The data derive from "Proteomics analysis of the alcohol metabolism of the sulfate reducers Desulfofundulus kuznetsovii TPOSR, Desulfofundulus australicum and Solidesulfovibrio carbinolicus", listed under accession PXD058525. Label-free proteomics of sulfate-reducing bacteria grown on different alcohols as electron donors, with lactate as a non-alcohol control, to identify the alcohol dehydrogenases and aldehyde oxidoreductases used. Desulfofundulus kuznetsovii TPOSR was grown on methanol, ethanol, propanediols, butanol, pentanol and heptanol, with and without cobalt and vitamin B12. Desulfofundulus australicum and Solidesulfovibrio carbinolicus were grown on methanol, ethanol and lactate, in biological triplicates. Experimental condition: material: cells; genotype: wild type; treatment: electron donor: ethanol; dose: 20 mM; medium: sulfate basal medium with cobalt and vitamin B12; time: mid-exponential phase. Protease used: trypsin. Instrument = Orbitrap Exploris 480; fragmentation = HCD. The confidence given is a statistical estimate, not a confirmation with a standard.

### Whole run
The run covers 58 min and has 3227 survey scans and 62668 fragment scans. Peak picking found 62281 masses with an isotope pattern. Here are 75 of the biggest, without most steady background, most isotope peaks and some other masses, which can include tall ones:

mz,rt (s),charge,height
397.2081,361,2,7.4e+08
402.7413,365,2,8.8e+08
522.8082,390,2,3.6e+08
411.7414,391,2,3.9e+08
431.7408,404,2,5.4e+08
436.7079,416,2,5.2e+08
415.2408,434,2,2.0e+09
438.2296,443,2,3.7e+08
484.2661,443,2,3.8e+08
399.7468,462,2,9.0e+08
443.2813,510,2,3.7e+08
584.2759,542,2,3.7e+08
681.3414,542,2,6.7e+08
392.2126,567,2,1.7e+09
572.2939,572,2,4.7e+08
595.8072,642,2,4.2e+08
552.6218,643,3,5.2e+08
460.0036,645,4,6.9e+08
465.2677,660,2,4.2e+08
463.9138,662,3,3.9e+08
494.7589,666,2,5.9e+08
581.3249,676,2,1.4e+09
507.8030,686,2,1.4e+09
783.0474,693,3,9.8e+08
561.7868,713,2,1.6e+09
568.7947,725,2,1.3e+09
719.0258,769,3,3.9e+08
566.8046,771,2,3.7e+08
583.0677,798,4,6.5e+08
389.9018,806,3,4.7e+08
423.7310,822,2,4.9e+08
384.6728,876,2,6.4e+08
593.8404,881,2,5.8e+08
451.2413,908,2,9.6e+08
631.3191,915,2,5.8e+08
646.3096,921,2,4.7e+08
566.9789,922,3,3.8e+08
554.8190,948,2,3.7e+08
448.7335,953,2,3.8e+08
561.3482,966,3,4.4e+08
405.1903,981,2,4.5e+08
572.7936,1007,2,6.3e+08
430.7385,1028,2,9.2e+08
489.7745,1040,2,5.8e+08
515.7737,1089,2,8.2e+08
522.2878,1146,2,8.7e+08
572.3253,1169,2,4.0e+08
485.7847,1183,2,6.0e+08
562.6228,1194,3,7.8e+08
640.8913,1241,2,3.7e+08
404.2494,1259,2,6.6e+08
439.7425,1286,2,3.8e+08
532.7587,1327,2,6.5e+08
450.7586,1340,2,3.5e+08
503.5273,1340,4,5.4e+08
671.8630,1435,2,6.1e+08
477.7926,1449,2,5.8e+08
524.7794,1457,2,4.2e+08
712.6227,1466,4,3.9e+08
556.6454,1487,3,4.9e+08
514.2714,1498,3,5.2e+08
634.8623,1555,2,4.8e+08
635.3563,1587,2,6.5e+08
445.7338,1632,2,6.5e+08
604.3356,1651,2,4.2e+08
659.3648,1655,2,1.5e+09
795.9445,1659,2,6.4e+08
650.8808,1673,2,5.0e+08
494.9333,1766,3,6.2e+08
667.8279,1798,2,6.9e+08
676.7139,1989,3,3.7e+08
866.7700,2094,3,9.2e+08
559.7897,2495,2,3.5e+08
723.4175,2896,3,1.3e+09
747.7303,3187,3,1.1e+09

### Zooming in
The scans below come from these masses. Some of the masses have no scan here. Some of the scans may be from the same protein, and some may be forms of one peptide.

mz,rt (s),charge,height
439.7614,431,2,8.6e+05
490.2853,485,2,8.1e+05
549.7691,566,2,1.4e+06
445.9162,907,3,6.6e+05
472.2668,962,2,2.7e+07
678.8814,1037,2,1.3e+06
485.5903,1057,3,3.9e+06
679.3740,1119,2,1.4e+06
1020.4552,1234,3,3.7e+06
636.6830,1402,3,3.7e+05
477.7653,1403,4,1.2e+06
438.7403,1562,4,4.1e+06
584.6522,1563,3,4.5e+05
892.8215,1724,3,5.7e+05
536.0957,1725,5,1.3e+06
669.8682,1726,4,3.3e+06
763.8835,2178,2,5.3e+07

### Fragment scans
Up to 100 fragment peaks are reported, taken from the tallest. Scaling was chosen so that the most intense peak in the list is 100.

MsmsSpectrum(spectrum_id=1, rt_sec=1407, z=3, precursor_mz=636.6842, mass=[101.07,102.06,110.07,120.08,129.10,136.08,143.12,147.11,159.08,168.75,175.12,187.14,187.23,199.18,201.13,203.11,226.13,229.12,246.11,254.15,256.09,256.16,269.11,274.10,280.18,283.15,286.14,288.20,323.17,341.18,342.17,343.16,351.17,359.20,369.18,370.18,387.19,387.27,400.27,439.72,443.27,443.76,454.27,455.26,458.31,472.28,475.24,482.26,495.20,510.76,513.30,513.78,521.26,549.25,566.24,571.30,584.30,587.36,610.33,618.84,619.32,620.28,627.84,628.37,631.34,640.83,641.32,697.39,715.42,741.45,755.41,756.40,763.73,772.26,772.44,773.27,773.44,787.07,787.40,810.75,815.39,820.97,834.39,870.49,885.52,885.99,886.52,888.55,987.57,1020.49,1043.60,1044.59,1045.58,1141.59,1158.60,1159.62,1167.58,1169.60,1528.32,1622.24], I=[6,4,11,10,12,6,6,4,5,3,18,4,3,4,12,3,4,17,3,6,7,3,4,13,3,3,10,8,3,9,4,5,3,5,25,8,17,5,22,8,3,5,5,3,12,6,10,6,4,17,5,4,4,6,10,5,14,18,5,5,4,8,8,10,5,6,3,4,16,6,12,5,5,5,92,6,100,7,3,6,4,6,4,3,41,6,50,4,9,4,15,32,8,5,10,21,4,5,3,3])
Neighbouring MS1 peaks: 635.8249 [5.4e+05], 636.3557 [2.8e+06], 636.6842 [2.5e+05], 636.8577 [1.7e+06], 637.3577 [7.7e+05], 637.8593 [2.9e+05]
Peptide: HMDRLPQAAFIIDPKR (probable)
Ions assigned:
  400.27 y3
  175.12 y1
  510.76 b9(2+)
  584.30 b10(2+)
  110.07 imm H
  628.37 y5
  120.08 imm F
  475.24 b8(2+)
  439.72 b7(2+)
  640.83 b11(2+)
  885.99 y15(2+)
  101.07 imm Q
  269.11 b2
  1020.49 b9
  1167.58 b10
Probable co-eluting peptide: LDGTLGQEAVLR, 2+, precursor 636.36. Ions: b2 229.12, b3 286.14, y2 288.20, b4 387.19, y3 387.27, y4 458.31, y5 587.36, y6 715.42, y7 772.44, y8 885.52

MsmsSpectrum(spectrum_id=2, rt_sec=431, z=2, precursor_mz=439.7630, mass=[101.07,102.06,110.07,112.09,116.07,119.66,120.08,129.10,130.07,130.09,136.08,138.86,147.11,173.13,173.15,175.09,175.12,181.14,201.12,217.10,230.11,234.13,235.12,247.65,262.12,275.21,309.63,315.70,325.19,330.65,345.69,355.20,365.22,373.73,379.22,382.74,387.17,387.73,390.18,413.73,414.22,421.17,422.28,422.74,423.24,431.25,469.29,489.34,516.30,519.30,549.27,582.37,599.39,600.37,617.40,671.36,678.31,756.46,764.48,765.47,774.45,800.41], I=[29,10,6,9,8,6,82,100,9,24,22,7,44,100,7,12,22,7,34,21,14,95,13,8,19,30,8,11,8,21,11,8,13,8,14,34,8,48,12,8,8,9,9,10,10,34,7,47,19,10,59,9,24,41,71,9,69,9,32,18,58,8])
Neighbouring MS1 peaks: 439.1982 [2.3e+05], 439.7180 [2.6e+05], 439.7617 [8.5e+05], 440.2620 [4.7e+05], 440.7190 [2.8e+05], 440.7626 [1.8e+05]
Peptide: NFQTIKK (secure)
Ions assigned:
  129.10 y1-H2O
  234.13 a2
  120.08 imm F
  617.40 y5
  489.34 y4
  147.11 y1
  600.37 y5-NH3
  382.74 y6(2+)
  431.25 precursor-NH3(2+)
  764.48 y6
  275.21 y2
  101.07 imm Q
  130.09 y1-NH3
  599.39 y5-H2O
  262.12 b2
  390.18 b3

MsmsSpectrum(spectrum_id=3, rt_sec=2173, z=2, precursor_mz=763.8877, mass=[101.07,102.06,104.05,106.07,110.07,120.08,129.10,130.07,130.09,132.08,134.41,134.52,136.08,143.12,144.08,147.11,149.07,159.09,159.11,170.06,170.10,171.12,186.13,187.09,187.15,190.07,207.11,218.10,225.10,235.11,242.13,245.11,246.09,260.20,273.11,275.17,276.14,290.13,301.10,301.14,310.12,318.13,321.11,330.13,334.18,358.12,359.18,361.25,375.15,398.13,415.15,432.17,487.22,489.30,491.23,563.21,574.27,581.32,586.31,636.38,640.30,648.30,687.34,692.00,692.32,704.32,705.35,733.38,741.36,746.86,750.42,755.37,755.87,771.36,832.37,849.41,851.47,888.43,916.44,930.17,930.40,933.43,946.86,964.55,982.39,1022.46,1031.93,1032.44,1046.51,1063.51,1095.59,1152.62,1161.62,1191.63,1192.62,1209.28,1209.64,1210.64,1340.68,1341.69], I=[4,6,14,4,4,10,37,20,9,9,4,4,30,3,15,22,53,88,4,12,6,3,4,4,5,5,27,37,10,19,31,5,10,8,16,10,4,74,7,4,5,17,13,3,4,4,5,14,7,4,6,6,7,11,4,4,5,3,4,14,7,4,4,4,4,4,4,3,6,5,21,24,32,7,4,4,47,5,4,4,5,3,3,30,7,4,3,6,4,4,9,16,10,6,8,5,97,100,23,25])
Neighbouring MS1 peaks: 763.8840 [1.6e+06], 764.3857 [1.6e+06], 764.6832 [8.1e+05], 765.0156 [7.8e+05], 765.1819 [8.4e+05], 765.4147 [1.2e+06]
Peptide: WMGGMLTNFQTIK (probable)
Ions assigned:
  1210.64 y11 13C
  1209.64 y11
  159.09 imm W
  290.13 a2
  851.47 y7
  129.10 y1-H2O
  755.87 precursor-NH3(2+) 13C
  964.55 y8
  1341.69 y12 13C
  755.37 precursor-NH3(2+)
  1340.68 y12
  147.11 y1
  750.42 y6
  318.13 b2
  1152.62 y10
  636.38 y5
  104.05 imm M
  361.25 y3
  489.30 y4
  120.08 imm F
  246.09 MGG internal
  1095.59 y9
  130.09 y1-NH3
  1192.62 y11-NH3
  260.20 y2
  375.15 b3
  432.17 b4
  1191.63 y11-H2O
  359.18 GGML internal
  101.07 imm Q
  491.23 TNFQ internal
  563.21 b5
  276.14 FQ internal
  733.38 y6-NH3

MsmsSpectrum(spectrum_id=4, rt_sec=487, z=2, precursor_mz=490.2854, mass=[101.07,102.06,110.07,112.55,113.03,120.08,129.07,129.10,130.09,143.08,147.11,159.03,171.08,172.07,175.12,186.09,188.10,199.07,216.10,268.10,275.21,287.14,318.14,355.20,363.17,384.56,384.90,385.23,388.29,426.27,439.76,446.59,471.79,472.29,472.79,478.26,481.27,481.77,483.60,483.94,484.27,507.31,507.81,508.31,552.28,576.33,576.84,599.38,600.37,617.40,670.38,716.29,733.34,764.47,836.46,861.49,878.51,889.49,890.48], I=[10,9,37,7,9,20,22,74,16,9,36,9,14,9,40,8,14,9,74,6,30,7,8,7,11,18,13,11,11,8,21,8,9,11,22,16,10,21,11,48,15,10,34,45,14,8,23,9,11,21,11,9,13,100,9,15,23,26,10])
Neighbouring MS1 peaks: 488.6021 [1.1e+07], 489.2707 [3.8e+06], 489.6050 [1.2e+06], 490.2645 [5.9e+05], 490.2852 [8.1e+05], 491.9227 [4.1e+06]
Relative to scan 2, this peptide measures about 101.04 Da heavier. Recurring here: scan 2's y1, y2, y5 and y6. Moved by the same mass: that scan's b2 to 363.17 (b3 here).
Peptide: TNFQTIKK (secure)
Ions assigned:
  764.47 y6
  216.10 b2
  129.10 y1-H2O
  147.11 y1
  275.21 y2
  878.51 y7
  481.77 precursor-NH3(2+)
  617.40 y5
  439.76 y7(2+)
  120.08 imm F
  130.09 y1-NH3
  861.49 y7-NH3
  188.10 a2
  388.29 y3
  600.37 y5-NH3
  363.17 b3
  101.07 imm Q
  481.27 precursor-H2O(2+)
  199.07 b2-NH3

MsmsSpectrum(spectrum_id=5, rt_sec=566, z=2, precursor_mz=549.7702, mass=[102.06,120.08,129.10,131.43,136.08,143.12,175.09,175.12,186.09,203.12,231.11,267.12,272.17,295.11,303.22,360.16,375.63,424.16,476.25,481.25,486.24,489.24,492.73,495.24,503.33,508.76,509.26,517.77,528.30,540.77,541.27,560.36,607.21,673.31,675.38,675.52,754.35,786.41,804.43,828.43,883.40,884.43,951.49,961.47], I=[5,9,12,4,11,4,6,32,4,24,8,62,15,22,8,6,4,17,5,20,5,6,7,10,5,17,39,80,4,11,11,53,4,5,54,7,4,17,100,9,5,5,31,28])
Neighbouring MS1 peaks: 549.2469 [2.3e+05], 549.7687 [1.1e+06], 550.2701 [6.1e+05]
Peptide: M(+15.99)FEDGSIKR (secure)
Ions assigned:
  804.43 y7
  517.77 precursor-CH4SO(2+)
  267.12 a2
  675.38 y6
  560.36 y5
  175.12 y1
  951.49 y8
  295.11 b2
  786.41 y7-H2O
  424.16 b3
  541.27 precursor-NH3(2+)
  540.77 precursor-H2O(2+)
  120.08 imm F
  303.22 y2
  231.11 b2-CH4SO
  360.16 b3-CH4SO
  476.25 y8(2+)
  102.06 imm E
  503.33 y4

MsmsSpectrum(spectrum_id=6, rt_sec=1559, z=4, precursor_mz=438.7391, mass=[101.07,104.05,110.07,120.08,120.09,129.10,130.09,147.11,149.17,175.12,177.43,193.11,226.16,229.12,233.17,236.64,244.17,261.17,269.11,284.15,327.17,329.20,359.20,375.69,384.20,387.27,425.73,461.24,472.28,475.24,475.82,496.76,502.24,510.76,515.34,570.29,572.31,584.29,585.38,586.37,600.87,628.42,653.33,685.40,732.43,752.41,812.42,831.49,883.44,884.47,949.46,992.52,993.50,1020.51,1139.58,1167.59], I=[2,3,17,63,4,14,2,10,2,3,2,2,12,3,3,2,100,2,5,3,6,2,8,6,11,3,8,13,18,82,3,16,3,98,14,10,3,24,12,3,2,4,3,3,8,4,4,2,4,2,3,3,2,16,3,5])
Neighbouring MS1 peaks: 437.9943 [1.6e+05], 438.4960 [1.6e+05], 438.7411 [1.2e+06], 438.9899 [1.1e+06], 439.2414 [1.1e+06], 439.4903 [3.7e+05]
Against scan 1, this peptide measures about 156.10 Da lighter. Shared peaks include that scan's b2, b8(2+), b9, b9(2+), b10 and b10(2+). Shifted by that mass: scan 1's y3 to 244.17 (y2 here).
Peptide: HMDRLPQAAFIIDPK (secure)
Ions assigned:
  244.17 y2
  510.76 b9(2+)
  475.24 b8(2+)
  120.08 imm F
  584.29 b10(2+)
  472.28 y4
  110.07 imm H
  1020.51 b9
  129.10 y1-H2O
  226.16 y2-H2O
  147.11 y1
  732.43 y6
  359.20 y3
  327.17 b5(2+)
  375.69 b6(2+)
  269.11 b2
  1167.59 b10
  229.12 ID internal
  502.24 b9-NH3(2+)
  653.33 b5
  949.46 b8
  992.52 a9
  104.05 imm M
  236.64 y4(2+)
  101.07 imm Q
  130.09 y1-NH3
Probable co-eluting peptide: ITKNDLLQVIR, 3+, precursor 438.27. Ions: y1 175.12, y3 387.27, y4 515.34, b5 572.31, y5 628.42

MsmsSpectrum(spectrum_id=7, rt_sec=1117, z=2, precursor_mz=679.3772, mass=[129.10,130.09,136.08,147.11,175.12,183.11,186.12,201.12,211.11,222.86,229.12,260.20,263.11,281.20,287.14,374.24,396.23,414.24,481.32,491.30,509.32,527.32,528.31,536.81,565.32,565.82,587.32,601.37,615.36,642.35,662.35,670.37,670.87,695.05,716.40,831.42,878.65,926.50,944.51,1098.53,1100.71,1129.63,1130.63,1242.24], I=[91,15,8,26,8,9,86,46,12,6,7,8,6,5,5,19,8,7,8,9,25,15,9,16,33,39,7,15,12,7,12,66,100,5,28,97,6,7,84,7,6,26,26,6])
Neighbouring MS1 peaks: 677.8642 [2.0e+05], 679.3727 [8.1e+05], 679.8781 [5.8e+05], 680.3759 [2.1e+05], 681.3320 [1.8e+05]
Peptide: EVGKLN(+0.98)DNLGGIK (secure)
Ions assigned:
  670.87 precursor-NH3(2+)
  831.42 y8
  129.10 y1-H2O
  186.12 GK internal
  944.51 y9
  670.37 precursor-H2O(2+)
  201.12 a2
  565.82 y11(2+) 13C
  565.32 y11(2+)
  716.40 y7
  1130.63 y11 13C
  147.11 y1
  1129.63 y11
  509.32 b5-H2O
  374.24 y4
  536.81 y10(2+)
  601.37 y6
  527.32 b5
  130.09 y1-NH3
  211.11 b2-H2O
  396.23 b4-H2O
  260.20 y2
  414.24 b4
  229.12 b2
  926.50 y9-H2O
  642.35 b6

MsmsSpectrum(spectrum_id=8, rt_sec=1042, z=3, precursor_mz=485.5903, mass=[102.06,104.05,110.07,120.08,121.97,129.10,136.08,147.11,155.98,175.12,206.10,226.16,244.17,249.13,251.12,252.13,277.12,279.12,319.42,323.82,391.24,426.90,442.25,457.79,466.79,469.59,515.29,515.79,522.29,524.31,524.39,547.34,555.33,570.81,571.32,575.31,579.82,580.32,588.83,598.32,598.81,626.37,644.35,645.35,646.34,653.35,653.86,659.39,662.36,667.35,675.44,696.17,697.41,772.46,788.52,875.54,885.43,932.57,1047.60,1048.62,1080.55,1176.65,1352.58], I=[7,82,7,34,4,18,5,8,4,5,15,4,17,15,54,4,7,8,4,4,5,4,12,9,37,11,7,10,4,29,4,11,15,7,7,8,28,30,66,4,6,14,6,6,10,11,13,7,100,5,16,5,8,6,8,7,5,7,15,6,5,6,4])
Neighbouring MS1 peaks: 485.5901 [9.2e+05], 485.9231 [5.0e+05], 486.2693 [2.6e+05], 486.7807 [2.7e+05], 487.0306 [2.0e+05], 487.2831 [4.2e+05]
Peptide: MFEDGSIKRFPK (secure)
Ions assigned:
  662.36 y11(2+)
  104.05 imm M
  588.83 y10(2+)
  251.12 a2
  466.79 y8(2+)
  120.08 imm F
  580.32 y10-H2O(2+) 13C
  524.31 y9(2+)
  579.82 y10-H2O(2+)
  129.10 y1-H2O
  244.17 y2
  675.44 y5
  249.13 FE-CO internal
  1047.60 y9
  653.86 y11-H2O(2+) 13C
  653.35 y11-H2O(2+)
  547.34 y4
  515.79 y9-NH3(2+)
  457.79 y8-H2O(2+)
  279.12 b2
  147.11 y1
  788.52 y6
  277.12 FE internal
  932.57 y8
  102.06 imm E
  515.29 y9-H2O(2+)
  1176.65 y10
  391.24 y3
  226.16 y2-H2O

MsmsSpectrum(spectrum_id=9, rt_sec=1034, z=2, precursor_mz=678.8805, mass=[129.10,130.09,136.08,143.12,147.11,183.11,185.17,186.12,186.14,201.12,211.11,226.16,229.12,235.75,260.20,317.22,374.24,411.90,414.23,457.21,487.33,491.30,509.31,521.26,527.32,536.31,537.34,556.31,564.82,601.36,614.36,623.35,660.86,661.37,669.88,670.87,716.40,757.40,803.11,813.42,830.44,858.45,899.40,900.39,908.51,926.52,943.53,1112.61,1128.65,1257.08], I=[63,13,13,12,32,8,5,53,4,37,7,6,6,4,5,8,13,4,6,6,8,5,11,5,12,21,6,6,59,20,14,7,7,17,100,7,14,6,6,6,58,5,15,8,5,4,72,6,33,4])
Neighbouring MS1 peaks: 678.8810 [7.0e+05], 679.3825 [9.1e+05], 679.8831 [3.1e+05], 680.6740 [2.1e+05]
Against scan 7, the neutral mass is about 0.99 Da lighter. The peaks in common include that scan's b2, b4, b5, y1, y2, y4, y6 and y7. Shifted by that mass, divided by the ion's charge: scan 7's y8 to 830.44, y9 to 943.53, y10(2+) to 536.31, y11 to 1128.65, y11(2+) to 564.82.
Peptide: EVGKLNDNLGGIK (secure)
Ions assigned:
  669.88 precursor-H2O(2+)
  943.53 y9
  129.10 y1-H2O
  564.82 y11(2+)
  830.44 y8
  186.12 GK internal
  201.12 a2
  1128.65 y11
  147.11 y1
  536.31 y10(2+)
  601.36 y6
  614.36 y12(2+)
  716.40 y7
  374.24 y4
  130.09 y1-NH3
  527.32 b5
  509.31 b5-H2O
  487.33 y5
  317.22 y3
  623.35 b6-H2O
  211.11 b2-H2O
  457.21 LNDN internal
  556.31 y11-NH3(2+)
  414.23 b4
  813.42 y8-NH3
  229.12 b2
  260.20 y2

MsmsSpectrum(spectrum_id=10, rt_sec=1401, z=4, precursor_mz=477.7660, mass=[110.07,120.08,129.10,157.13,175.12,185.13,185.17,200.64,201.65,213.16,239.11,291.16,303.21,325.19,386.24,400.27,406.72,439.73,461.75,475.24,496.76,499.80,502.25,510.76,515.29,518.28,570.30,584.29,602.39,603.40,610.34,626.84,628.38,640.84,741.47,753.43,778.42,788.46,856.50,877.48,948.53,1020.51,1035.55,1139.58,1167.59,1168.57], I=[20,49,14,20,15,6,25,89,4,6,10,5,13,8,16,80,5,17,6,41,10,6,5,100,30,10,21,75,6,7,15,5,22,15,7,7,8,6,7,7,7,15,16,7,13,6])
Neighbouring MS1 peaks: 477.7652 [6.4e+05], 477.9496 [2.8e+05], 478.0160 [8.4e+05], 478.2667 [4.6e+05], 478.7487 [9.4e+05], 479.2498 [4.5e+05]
Same neutral mass as scan 1, at another charge and at about the same time. The peaks in common include that scan's b9, b9(2+), b10, b10(2+), b11(2+), y1, y3 and y5.
Peptide: HMDRLPQAAFIIDPKR (secure)
Ions assigned:
  510.76 b9(2+)
  200.64 y3(2+)
  400.27 y3
  584.29 b10(2+)
  120.08 imm F
  475.24 b8(2+)
  515.29 y4
  628.38 y5
  110.07 imm H
  439.73 b7(2+)
  175.12 y1
  1020.51 b9
  640.84 b11(2+)
  303.21 y2
  1167.59 b10
  877.48 y15-NH3(2+)
  741.47 y6
  502.25 b9-NH3(2+)

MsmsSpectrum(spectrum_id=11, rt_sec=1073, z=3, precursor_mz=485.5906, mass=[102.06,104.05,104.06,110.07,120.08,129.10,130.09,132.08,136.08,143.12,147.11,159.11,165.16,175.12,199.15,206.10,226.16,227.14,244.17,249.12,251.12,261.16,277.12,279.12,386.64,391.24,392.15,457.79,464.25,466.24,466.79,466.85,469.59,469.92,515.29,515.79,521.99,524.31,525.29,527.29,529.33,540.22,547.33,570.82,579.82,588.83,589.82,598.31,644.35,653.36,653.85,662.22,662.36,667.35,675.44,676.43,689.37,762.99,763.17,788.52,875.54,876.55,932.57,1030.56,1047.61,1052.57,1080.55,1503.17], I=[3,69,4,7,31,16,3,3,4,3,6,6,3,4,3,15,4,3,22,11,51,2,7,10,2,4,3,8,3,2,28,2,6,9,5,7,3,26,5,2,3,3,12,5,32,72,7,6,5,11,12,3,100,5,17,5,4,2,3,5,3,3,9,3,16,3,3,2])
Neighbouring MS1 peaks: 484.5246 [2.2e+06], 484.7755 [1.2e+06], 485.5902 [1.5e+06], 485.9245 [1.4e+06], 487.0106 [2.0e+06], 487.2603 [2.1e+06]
The same precursor as scan 8. The peaks in common include that scan's y5, y6, y8, y8(2+), y9, y9(2+), y10(2+) and y11(2+).
Peptide: MFEDGSIKRFPK (secure)
Ions assigned:
  662.36 y11(2+)
  588.83 y10(2+)
  104.05 imm M
  251.12 a2
  579.82 y10-H2O(2+)
  120.08 imm F
  466.79 y8(2+)
  524.31 y9(2+)
  244.17 y2
  675.44 y5
  129.10 y1-H2O
  1047.61 y9
  547.33 y4
  653.85 y11-NH3(2+)
  249.12 FE-CO internal
  653.36 y11-H2O(2+)
  279.12 b2
  932.57 y8
  457.79 y8-H2O(2+)
  277.12 FE internal
  515.79 y9-NH3(2+)
  147.11 y1
  788.52 y6
  515.29 y9-H2O(2+)
  226.16 y2-H2O
  391.24 y3
  529.33 y4-H2O
  102.06 imm E
  392.15 FED internal
  875.54 y7
  130.09 y1-NH3
  227.14 y2-NH3

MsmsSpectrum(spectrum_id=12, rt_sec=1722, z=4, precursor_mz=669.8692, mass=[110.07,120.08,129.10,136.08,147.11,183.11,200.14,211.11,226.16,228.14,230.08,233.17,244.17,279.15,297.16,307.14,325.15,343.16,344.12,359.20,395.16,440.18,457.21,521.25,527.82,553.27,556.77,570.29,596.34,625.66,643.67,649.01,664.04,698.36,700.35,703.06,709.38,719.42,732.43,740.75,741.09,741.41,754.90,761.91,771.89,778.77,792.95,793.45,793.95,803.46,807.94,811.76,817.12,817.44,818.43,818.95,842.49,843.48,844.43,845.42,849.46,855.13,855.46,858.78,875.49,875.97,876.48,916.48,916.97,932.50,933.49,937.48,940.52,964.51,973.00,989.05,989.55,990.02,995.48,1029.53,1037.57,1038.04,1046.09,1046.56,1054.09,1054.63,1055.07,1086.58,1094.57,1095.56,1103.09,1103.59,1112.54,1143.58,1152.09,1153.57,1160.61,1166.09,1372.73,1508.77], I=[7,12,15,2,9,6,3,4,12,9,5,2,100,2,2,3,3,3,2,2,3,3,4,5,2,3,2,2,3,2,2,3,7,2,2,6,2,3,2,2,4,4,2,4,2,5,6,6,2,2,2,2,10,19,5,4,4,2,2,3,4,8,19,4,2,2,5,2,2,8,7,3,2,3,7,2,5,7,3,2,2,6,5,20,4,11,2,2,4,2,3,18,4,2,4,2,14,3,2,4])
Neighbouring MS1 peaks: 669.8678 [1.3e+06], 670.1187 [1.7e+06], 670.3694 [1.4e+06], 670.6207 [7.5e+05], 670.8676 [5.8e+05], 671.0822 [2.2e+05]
Compared with scan 6, this peptide measures about 924.52 Da heavier. Recurring here: scan 6's y1, y2, y3 and y6. Shifted by that mass, divided by the ion's charge: scan 6's b8(2+) to 937.48 (b17(2+) here), b9(2+) to 973.00 (b18(2+) here), b10(2+) to 1046.56 (b19(2+) here).
Peptide: LNDNLGGIKHMDRLPQAAFIIDPK (secure)
Ions assigned:
  244.17 y2
  1046.56 b19(2+)
  129.10 y1-H2O
  226.16 y2-H2O
  120.08 imm F
  817.12 y22(3+)
  147.11 y1
  228.14 b2
  855.13 y23(3+)
  973.00 b18(2+)
  110.07 imm H
  703.06 y19(3+)
  1038.04 b19-NH3(2+)
  230.08 ND internal
  876.48 y15(2+)
  778.77 y21(3+)
  1094.57 b20-NH3(2+)
  211.11 b2-NH3
  741.09 y20(3+) 13C
  1054.09 y19(2+)
  457.21 b4
  649.01 b18(3+)
  200.14 a2
  1103.09 b20(2+)
  553.27 b5-NH3
  343.16 b3
  440.18 b4-NH3
  937.48 b17(2+)
  325.15 b3-H2O
  964.51 b18-NH3(2+)
  359.20 y3
  344.12 NDN internal
  740.75 y20(3+)
  807.94 y14(2+)
  811.76 b22(3+)
  297.16 PQA internal
  570.29 b5
  940.52 y16(2+)
  732.43 y6
  803.46 y7

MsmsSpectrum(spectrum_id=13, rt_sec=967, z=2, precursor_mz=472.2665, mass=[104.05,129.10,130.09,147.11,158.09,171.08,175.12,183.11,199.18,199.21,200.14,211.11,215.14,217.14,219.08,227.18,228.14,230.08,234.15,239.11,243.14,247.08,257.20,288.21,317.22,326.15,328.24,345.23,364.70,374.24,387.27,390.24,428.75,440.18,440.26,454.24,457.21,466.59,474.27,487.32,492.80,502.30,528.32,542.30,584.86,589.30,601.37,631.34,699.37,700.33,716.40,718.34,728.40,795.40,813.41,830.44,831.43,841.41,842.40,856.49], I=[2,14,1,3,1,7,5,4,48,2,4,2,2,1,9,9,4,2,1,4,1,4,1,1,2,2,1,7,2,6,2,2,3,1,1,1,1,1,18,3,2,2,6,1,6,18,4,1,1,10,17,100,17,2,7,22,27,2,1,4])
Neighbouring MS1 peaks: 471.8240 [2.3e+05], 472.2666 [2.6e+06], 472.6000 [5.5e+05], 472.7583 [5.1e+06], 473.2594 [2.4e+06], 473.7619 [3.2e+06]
Against scan 9, the neutral mass is about 413.23 Da lighter. Shared peaks include that scan's y1, y3, y4, y5, y6, y7 and y8.
Peptide: LNDNLGGIK (secure)
Ions assigned:
  830.44 y8
  716.40 y7
  129.10 y1-H2O
  813.41 y8-NH3
  374.24 y4
  228.14 b2
  601.37 y6
  200.14 a2
  487.32 y5
  147.11 y1
  211.11 b2-NH3
  317.22 y3
  699.37 y7-NH3
  130.09 y1-NH3
  440.18 b4-NH3
  457.21 b4
Probable co-eluting peptide: DMLAKKPEDVIR, 3+, precursor 472.26. Ions: y1 175.12, b2 247.08, y3 387.27, y4 502.30, y5 631.34, y6 728.40, y7 856.49

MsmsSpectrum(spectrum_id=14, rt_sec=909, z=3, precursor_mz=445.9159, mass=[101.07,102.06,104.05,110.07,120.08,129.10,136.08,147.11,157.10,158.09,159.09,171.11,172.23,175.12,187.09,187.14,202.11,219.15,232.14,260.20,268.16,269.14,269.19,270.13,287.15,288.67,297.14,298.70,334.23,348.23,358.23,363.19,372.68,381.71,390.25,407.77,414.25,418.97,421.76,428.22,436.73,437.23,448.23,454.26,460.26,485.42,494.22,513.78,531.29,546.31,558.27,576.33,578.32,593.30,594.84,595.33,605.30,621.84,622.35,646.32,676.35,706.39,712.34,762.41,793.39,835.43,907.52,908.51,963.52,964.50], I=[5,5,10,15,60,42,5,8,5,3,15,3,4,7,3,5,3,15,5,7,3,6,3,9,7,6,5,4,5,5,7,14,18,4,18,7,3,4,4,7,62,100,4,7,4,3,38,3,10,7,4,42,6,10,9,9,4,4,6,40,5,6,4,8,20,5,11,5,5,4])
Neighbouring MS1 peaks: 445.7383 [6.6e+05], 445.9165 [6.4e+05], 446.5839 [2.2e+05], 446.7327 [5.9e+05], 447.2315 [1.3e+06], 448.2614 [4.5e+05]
Peptide: FPKKEIVMMGR (secure)
Ions assigned:
  120.08 imm F
  494.22 y4
  363.19 y3
  593.30 y5
  104.05 imm M
  594.84 y10(2+)
  546.31 y9(2+)
  175.12 y1
  706.39 y6
  102.06 imm E
  835.43 y7
  963.52 y8
  232.14 y2
  421.76 b7(2+)
  158.09 y1-NH3
Probable co-eluting peptide: VFDADVAR, 2+, precursor 446.73. Ions: y4 460.26, y5 531.29, y6 646.32, y7 793.39

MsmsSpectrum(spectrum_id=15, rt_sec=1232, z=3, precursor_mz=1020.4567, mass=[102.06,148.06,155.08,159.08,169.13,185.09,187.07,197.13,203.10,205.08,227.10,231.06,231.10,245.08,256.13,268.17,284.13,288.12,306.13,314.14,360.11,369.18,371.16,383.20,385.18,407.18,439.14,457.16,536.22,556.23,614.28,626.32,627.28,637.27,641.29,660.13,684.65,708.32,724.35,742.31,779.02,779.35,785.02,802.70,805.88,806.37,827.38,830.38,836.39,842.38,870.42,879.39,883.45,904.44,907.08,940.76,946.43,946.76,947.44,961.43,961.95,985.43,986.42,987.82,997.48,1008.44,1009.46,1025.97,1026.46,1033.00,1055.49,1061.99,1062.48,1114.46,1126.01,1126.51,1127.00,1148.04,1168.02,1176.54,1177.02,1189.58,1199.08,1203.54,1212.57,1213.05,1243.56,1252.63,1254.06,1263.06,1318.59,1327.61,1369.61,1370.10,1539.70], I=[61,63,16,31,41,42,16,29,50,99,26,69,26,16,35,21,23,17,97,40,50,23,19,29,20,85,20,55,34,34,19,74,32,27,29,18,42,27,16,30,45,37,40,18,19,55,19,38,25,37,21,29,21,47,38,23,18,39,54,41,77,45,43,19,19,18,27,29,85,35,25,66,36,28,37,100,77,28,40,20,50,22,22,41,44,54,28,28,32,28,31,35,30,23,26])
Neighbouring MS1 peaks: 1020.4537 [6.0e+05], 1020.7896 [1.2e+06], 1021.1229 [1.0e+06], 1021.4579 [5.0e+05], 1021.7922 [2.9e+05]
Peptide: DDEPVADKDEKPEAAPVDEAETATETTGE (secure)
Ions assigned:
  205.08 y2
  306.13 y3
  407.18 y4
  626.32 PVADKD internal
  231.06 b2
  148.06 y1
  102.06 imm E
  457.16 b4
  360.11 b3
  985.43 b9
  1203.54 b23-NH3(2+)
  961.43 b18(2+)
  1168.02 b22-NH3(2+)
  1126.01 b21(2+)
  556.23 b5
  536.22 y5
  1254.06 b24-NH3(2+)
  1318.59 b25-NH3(2+)
  383.20 PVAD internal
  1025.97 b19(2+)
  1114.46 b10
  1243.56 y24-H2O(2+)
  637.27 y6
  708.32 y7
  1539.70 b14
  369.18 PEAA internal
  268.17 PVA internal
  1176.54 b22(2+)
  805.88 b15(2+)
  288.12 y3-H2O
  187.07 y2-H2O

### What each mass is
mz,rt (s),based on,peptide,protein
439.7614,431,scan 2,NFQTIKK,rpsB
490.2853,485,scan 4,TNFQTIKK,rpsB
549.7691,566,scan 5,M(+15.99)FEDGSIKR,rpsB
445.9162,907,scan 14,FPKKEIVMMGR,rpsB
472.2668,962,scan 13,LNDNLGGIK,rpsB
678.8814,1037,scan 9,EVGKLNDNLGGIK,rpsB
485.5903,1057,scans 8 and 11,MFEDGSIKRFPK,rpsB
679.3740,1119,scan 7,EVGKLN(+0.98)DNLGGIK,rpsB
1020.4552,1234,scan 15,DDEPVADKDEKPEAAPVDEAETATETTGE,rpsB
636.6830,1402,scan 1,HMDRLPQAAFIIDPKR,rpsB
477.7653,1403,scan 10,HMDRLPQAAFIIDPKR,rpsB
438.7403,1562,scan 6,HMDRLPQAAFIIDPK,rpsB
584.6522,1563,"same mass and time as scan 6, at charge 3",HMDRLPQAAFIIDPK,rpsB
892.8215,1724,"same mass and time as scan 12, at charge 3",LNDNLGGIKHMDRLPQAAFIIDPK,rpsB
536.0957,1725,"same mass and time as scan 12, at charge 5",LNDNLGGIKHMDRLPQAAFIIDPK,rpsB
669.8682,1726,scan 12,LNDNLGGIKHMDRLPQAAFIIDPK,rpsB
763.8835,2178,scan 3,WMGGMLTNFQTIK,rpsB

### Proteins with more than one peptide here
- Scans 1, 2, 3, 4, 5, 6, 7, 8, 9, 10, 11, 12, 13, 14 and 15: 12 peptides of Small ribosomal subunit protein uS2 (rpsB, A0A4P6HGZ6, Solidesulfovibrio carbinolicus). These scans cover residues 96-109, 120-168 and 230-258 of its 258 residues.